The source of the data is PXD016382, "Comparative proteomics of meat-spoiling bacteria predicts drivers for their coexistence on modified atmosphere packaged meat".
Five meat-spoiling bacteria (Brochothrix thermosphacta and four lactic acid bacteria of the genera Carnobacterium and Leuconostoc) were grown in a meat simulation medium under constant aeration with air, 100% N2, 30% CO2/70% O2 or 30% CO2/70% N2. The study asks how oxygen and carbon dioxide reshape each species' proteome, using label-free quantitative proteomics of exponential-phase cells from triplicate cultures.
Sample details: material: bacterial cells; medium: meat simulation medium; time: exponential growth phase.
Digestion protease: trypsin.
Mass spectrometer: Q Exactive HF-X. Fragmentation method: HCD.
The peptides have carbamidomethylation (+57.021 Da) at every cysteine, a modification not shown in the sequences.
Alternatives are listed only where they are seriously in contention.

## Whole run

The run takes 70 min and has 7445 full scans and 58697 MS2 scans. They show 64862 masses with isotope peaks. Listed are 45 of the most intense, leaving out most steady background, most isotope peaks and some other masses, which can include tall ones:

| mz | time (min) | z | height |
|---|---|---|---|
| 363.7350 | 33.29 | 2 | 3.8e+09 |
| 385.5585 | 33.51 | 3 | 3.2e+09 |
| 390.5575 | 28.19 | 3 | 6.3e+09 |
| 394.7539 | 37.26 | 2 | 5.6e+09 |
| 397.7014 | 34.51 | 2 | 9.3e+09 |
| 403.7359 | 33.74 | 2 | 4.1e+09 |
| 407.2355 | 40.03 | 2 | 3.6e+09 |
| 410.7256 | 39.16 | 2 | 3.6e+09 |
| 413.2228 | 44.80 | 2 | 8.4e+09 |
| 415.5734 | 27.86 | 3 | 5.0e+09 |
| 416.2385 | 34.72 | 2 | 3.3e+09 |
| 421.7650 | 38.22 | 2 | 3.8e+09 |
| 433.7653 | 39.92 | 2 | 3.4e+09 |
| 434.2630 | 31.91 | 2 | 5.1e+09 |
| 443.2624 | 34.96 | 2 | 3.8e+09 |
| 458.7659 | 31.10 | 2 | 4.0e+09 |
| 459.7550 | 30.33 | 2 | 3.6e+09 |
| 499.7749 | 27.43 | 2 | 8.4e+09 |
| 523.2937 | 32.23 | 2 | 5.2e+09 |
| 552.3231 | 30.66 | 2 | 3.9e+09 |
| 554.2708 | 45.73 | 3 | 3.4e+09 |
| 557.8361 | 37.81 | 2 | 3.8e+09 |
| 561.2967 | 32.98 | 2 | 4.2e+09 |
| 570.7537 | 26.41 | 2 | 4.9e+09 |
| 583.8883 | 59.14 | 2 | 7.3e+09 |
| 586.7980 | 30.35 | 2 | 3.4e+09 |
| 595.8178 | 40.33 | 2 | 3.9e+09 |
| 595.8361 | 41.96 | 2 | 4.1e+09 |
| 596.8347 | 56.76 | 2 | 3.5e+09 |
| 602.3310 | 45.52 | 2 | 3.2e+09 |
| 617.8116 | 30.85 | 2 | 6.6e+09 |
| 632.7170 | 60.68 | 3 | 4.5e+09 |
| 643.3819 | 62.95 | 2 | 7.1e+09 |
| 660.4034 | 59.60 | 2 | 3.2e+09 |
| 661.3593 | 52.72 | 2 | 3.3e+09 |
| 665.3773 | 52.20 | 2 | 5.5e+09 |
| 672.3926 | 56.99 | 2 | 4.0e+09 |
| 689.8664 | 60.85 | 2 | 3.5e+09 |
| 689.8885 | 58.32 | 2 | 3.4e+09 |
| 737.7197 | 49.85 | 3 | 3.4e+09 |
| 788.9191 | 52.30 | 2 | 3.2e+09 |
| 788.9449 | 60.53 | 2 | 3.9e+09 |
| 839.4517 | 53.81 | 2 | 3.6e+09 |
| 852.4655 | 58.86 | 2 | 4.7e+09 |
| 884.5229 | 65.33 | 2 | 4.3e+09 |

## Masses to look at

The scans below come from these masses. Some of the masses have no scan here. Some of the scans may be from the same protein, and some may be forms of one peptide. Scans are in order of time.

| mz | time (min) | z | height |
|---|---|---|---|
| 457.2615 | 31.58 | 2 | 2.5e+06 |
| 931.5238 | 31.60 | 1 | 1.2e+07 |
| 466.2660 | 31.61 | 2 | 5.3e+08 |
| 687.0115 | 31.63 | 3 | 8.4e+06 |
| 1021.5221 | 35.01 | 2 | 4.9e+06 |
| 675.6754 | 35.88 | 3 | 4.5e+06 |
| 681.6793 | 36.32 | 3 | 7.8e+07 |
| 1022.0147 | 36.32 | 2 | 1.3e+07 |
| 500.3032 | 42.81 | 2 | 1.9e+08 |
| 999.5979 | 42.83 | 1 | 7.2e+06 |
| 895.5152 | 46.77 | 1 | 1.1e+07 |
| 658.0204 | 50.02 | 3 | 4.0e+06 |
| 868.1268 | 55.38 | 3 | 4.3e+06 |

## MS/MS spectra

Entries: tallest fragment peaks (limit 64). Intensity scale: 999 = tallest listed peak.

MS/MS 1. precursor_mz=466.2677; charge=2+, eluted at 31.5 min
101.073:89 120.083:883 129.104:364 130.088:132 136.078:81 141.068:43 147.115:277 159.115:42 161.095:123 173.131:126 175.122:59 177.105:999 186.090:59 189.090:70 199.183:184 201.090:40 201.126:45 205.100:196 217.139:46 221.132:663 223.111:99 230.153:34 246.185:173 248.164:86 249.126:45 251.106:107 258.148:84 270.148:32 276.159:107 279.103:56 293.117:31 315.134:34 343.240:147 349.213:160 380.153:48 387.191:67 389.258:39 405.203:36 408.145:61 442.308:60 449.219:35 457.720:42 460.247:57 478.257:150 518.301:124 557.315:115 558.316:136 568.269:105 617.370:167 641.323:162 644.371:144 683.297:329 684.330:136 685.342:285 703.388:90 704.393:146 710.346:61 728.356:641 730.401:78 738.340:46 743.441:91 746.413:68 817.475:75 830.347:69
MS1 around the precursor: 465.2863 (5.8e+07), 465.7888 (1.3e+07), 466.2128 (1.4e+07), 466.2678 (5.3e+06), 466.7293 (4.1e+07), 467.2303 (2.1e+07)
Best candidate: TSVSDVPVK
How sure: fairly high
Protein: Alanine--tRNA ligase (alaS, A0A1D2KAI1)
Peak identities:
y1: 147.115
y2: 246.185
y3: 343.240
y4: 442.308
y6: 644.371
y7: 743.441
b2: 189.090
y1-H2O: 129.104
y1-NH3: 130.088
b3-H2O: 270.148
a2: 161.095
Apparently also in the isolation window: GGAEVETLR (2+), giving y1 175.122, b3 186.090, b4 315.134, y3 389.258, y4 518.301, y5 617.370, y6 746.413

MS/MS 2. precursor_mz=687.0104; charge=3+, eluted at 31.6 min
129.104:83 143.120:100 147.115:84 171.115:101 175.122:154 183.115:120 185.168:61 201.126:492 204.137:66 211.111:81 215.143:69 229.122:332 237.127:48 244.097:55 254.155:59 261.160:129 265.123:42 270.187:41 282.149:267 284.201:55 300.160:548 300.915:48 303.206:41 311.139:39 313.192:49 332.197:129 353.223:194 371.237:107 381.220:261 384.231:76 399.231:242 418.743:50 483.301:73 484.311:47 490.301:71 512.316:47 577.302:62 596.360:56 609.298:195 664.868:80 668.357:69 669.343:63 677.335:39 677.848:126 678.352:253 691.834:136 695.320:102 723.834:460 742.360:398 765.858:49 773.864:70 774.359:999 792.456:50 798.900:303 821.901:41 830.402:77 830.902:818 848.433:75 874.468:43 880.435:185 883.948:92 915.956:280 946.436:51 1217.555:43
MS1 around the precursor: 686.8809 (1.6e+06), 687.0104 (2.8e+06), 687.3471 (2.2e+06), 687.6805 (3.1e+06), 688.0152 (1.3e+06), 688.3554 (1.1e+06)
Best candidate: EVAVITGGN[+0.9840]GGGRPDM[+15.9949]AQAGGK
How sure: fairly high
Protein: Alanine--tRNA ligase (alaS, A0A1D2KAI1)
Peak identities:
y1: 147.115
y2: 204.137
y3: 261.160
y4: 332.197
y13++: 609.298
y15++: 695.320
y16++: 723.834
y17++: 774.359
y18++: 830.902
y19++: 880.435
y20++: 915.956
b2: 229.122
b3: 300.160
b4: 399.231
b5: 512.316
y1-H2O: 129.104
y13-CH4SO++: 577.302
y16-CH4SO++: 691.834
y17-CH4SO++: 742.360
y18-CH4SO++: 798.900
y18-H2O++: 821.901
y19-CH4SO++: 848.433
b2-H2O: 211.111
b3-H2O: 282.149
b4-H2O: 381.220
a2: 201.126
a4: 371.237
internal VA-CO: 143.120
internal VA: 171.115
internal IT: 215.143
internal VAV: 270.187
internal AVI: 284.201

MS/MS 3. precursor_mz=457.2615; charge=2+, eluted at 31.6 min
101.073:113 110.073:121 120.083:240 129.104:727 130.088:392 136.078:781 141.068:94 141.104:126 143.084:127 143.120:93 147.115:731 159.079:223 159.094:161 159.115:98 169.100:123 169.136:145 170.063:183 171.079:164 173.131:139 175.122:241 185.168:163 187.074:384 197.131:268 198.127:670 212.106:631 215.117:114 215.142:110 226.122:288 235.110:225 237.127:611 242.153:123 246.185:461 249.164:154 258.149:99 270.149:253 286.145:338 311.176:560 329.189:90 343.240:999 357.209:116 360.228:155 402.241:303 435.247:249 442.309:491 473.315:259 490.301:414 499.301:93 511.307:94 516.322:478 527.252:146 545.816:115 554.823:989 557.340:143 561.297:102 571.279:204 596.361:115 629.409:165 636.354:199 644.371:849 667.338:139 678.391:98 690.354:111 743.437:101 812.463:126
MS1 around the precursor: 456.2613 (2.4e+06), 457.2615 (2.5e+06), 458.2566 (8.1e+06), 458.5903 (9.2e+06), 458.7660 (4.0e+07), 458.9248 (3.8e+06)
Compared with scan 1, the neutral mass is about 18.01 Da lighter. The peaks in common include scan 1's y1, y2, y3, y4, y6 and y7. Moved by the same mass: that scan's b2 to 171.079.
Best candidate: TS[-18.0106]VSDVPVK
How sure: medium
Competing matches: T[-18.0106]SVSDVPVK - very low
The site of the modification is ambiguous.
Protein: Alanine--tRNA ligase (alaS, A0A1D2KAI1)
Peak identities (top candidate):
y1: 147.115
y2: 246.185
y3: 343.240
y4: 442.309
y5: 557.340
y6: 644.371
y7: 743.437
y8: 812.463
b2: 171.079
b3: 270.149
b6: 571.279
y1-H2O: 129.104
y1-NH3: 130.088
a2: 143.084
a3: 242.153

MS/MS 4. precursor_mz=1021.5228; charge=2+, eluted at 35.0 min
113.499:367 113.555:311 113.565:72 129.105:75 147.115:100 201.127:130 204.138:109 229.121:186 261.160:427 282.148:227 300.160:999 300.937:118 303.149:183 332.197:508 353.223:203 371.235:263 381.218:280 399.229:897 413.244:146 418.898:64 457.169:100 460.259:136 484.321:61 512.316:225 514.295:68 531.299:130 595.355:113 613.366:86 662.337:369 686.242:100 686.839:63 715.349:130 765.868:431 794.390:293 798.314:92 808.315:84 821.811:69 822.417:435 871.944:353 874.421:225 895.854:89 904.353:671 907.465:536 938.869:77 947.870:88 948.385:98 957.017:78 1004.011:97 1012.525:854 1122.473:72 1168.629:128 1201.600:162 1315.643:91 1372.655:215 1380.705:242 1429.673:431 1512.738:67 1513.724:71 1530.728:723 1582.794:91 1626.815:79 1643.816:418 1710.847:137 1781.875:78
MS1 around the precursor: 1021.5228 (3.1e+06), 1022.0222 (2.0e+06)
Relative to scan 2, the neutral mass is about 16.98 Da lighter. Recurring here: that scan's b2, b3, b4, b5, y1, y2, y3 and y4. Shifted by that mass, divided by the ion's charge: scan 2's y15++ to 686.839, y16++ to 715.349, y17++ to 765.868, y18++ to 822.417, y19++ to 871.944.
Best candidate: EVAVITGGNGGGRPDMAQAGGK
How sure: high
Protein: Alanine--tRNA ligase (alaS, A0A1D2KAI1)
Peak identities:
y1: 147.115
y2: 204.138
y3: 261.160
y4: 332.197
y5: 460.259
y6: 531.299
y7: 662.337
y9: 874.421
y13: 1201.600
y14: 1315.643
y15: 1372.655
y15++: 686.839
y16: 1429.673
y16++: 715.349
y17: 1530.728
y17++: 765.868
y18: 1643.816
y18++: 822.417
y19++: 871.944
y20++: 907.465
b2: 229.121
b3: 300.160
b4: 399.229
b5: 512.316
b6: 613.366
b12: 1012.525
b13: 1168.629
b15: 1380.705
b17: 1582.794
b18: 1710.847
b19: 1781.875
y1-H2O: 129.105
b3-H2O: 282.148
b4-H2O: 381.218
b6-H2O: 595.355
a2: 201.127
a4: 371.235
a5: 484.321

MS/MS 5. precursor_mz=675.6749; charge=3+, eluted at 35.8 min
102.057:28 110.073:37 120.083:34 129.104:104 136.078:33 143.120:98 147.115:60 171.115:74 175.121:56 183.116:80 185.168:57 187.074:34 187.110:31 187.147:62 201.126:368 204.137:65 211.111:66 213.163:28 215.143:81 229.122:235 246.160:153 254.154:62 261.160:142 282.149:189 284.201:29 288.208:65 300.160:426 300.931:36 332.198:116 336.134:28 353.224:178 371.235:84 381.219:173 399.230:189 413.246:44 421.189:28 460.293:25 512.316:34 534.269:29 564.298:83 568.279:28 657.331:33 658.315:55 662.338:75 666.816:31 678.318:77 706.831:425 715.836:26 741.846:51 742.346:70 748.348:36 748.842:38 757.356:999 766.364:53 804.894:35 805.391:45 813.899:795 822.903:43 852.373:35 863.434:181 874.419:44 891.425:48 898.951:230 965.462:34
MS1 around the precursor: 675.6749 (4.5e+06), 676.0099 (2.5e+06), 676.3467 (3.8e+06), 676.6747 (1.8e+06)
Relative to scan 4, the neutral mass is about 17.03 Da lighter. Shared peaks include scan 4's b4, b5, y1, y2, y3, y4, y7 and y9. Shifted by that mass, divided by the ion's charge: that scan's y15++ to 678.318, y16++ to 706.831, y17++ to 757.356, y18++ to 813.899, y19++ to 863.434.
Best candidate: EVAVITGGN[-17.0265]GGGRPDMAQAGGK
How sure: medium
Protein: Alanine--tRNA ligase (alaS, A0A1D2KAI1), if the peptide is right
Peak identities:
y1: 147.115
y2: 204.137
y3: 261.160
y4: 332.198
y7: 662.338
y9: 874.419
y15++: 678.318
y16++: 706.831
y17++: 757.356
y18++: 813.899
y19++: 863.434
y20++: 898.951
b2: 229.122
b3: 300.160
b4: 399.230
b5: 512.316
y1-H2O: 129.104
y2-NH3: 187.110
y17-H2O++: 748.348
y17-NH3++: 748.842
y18-H2O++: 804.894
y18-NH3++: 805.391
b2-H2O: 211.111
b3-H2O: 282.149
b4-H2O: 381.219
a1: 102.057
a2: 201.126
a4: 371.235
internal VA-CO: 143.120
internal VA: 171.115
internal VI-CO: 185.168
internal IT-CO: 187.147
internal VI: 213.163
internal IT: 215.143
internal AVI: 284.201

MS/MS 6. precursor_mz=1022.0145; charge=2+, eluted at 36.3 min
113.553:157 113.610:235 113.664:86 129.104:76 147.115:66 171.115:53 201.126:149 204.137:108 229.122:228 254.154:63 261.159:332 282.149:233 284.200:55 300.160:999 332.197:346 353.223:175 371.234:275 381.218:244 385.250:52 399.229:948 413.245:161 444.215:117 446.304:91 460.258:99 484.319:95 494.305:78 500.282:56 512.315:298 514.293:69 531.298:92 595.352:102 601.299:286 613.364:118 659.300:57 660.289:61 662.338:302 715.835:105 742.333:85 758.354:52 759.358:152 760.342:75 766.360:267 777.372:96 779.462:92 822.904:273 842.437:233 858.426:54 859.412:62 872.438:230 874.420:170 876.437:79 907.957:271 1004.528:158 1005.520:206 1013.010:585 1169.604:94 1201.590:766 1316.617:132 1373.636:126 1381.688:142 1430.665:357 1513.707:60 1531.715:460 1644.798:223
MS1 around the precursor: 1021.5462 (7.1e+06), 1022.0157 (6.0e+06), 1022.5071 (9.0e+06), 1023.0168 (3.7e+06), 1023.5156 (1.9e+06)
Compared with scan 4, the neutral mass is about 0.98 Da heavier. The peaks in common include scan 4's y2, y3, y4, y5, y6, y7, y9 and y13. Moved by the same mass: scan 4's b13 to 1169.604, b15 to 1381.688, y14 to 1316.617, y15 to 1373.636, y16 to 1430.665.
Best candidate: EVAVITGGN[+0.9840]GGGRPDMAQAGGK
How sure: high
Protein: Alanine--tRNA ligase (alaS, A0A1D2KAI1)
Peak identities:
y1: 147.115
y2: 204.137
y3: 261.159
y4: 332.197
y5: 460.258
y6: 531.298
y7: 662.338
y8: 777.372
y9: 874.420
y13: 1201.590
y13++: 601.299
y14: 1316.617
y15: 1373.636
y16: 1430.665
y16++: 715.835
y17: 1531.715
y17++: 766.360
y18: 1644.798
y18++: 822.904
y19++: 872.438
y20++: 907.957
b2: 229.122
b3: 300.160
b4: 399.229
b5: 512.315
b6: 613.364
b9: 842.437
b13: 1169.604
b15: 1381.688
y1-H2O: 129.104
y8-H2O: 759.358
y8-NH3: 760.342
y17-H2O: 1513.707
b3-H2O: 282.149
b4-H2O: 381.218
b5-H2O: 494.305
b6-H2O: 595.352
a2: 201.126
a4: 371.234
a5: 484.319
precursor-H2O++: 1013.010
internal VA: 171.115
internal AVI: 284.200
internal AVIT: 385.250

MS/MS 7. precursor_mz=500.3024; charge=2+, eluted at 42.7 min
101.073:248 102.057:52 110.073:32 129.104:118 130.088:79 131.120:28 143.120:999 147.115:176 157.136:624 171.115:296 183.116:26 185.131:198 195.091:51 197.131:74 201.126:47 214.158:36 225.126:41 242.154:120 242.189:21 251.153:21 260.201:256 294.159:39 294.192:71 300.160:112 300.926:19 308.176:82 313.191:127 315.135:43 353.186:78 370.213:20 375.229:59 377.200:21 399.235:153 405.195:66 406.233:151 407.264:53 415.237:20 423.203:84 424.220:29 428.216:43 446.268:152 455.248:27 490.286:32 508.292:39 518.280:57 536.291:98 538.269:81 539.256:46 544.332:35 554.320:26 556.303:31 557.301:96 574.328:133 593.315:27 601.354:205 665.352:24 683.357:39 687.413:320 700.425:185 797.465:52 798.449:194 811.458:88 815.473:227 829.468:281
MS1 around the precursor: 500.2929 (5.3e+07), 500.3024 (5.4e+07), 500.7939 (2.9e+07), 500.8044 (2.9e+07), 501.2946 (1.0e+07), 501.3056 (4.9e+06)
Best candidate: ALQLQADLK
How sure: high
Protein: Alanine--tRNA ligase (alaS, A0A1D2KAI1)
Peak identities:
y1: 147.115
y2: 260.201
y3: 375.229
y4: 446.268
y5: 574.328
y6: 687.413
y7: 815.473
b2: 185.131
b3: 313.191
y1-H2O: 129.104
y1-NH3: 130.088
y2-H2O: 242.189
y5-NH3: 557.301
y7-H2O: 797.465
y7-NH3: 798.449
y7-H2O++: 399.235
a2: 157.136
internal ADL: 300.160
internal QAD: 315.135
internal QLQ: 370.213
imm(Q): 101.073

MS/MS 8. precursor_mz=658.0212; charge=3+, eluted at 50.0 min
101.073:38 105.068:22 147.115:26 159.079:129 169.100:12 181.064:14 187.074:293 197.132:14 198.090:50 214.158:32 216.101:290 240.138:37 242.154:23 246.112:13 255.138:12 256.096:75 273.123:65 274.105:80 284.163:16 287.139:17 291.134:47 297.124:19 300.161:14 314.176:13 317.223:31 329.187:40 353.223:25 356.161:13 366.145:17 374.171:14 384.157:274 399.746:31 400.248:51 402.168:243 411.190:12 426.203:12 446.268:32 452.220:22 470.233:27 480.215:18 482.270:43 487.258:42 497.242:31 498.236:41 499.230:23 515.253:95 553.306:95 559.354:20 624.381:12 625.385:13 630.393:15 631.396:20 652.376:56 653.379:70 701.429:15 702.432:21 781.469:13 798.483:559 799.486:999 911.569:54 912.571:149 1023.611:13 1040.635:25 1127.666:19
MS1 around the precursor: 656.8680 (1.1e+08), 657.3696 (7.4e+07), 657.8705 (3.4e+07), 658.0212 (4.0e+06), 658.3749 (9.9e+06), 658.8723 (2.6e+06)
Best candidate: M[+15.9949]AQAGGKDASQIPAALEAVK
How sure: fairly high
Protein: Alanine--tRNA ligase (alaS, A0A1D2KAI1)
Peak identities:
y1: 147.115
y3: 317.223
y4: 446.268
y5: 559.354
y6: 630.393
y7: 701.429
y8: 798.483
y8++: 399.746
y9: 911.569
imm(Q): 101.073

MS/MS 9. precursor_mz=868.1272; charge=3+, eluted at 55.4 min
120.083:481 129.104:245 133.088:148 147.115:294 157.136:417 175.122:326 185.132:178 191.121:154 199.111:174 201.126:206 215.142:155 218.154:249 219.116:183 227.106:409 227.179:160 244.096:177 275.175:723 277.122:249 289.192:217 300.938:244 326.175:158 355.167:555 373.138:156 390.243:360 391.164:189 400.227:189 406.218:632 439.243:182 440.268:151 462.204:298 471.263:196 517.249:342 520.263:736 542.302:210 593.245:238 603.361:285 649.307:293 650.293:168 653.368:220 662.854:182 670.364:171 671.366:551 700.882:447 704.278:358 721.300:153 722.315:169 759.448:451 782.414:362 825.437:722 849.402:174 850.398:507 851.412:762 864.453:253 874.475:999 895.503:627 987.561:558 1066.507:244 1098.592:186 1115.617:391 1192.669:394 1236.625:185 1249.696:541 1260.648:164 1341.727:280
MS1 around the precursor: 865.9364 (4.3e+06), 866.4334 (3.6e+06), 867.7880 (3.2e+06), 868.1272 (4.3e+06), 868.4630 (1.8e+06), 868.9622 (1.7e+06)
Best candidate: LSAQAAQSLFENPEQIDGVNVTAAK with an M+1 precursor
How sure: high
Protein: Alanine--tRNA ligase (alaS, A0A1D2KAI1)
Peak identities:
y1: 147.115
y2: 218.154
y3: 289.192
y4: 390.243
y6: 603.361
y8: 759.448
y9: 874.475
y10: 987.561
y11: 1115.617
y13: 1341.727
y13++: 671.366
b2: 201.126
b4: 400.227
b5: 471.263
b6: 542.302
b7: 670.364
b12: 1260.648
y1-H2O: 129.104
y11-NH3: 1098.592
y13-NH3++: 662.854
internal PEQ: 355.167
imm(F): 120.083

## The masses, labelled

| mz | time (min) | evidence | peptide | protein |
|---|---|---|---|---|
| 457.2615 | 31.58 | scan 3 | TS[-18.0106]VSDVPVK (site uncertain) | alaS |
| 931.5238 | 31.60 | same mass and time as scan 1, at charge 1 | TSVSDVPVK | alaS |
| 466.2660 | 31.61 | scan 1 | TSVSDVPVK | alaS |
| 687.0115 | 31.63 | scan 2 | EVAVITGGN[+0.9840]GGGRPDM[+15.9949]AQAGGK | alaS |
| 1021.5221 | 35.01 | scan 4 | EVAVITGGNGGGRPDMAQAGGK | alaS |
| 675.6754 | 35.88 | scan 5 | EVAVITGGN[-17.0265]GGGRPDMAQAGGK (uncertain) | alaS, if the peptide is right |
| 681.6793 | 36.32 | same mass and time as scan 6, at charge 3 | EVAVITGGN[+0.9840]GGGRPDMAQAGGK | alaS |
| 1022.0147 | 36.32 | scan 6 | EVAVITGGN[+0.9840]GGGRPDMAQAGGK | alaS |
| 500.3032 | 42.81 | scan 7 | ALQLQADLK | alaS |
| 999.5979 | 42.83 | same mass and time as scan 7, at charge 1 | ALQLQADLK | alaS |
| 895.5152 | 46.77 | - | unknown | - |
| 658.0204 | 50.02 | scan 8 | M[+15.9949]AQAGGKDASQIPAALEAVK | alaS |
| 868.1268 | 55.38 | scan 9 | LSAQAAQSLFENPEQIDGVNVTAAK with an M+1 precursor | alaS |

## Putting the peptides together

- Scans 1, 2, 3, 4, 6, 7, 8 and 9: 5 peptides of Alanine--tRNA ligase (alaS, A0A1D2KAI1). These scans cover residues 729-746, 759-783 and 842-876 of its 881 residues. Scan 5 may belong here too.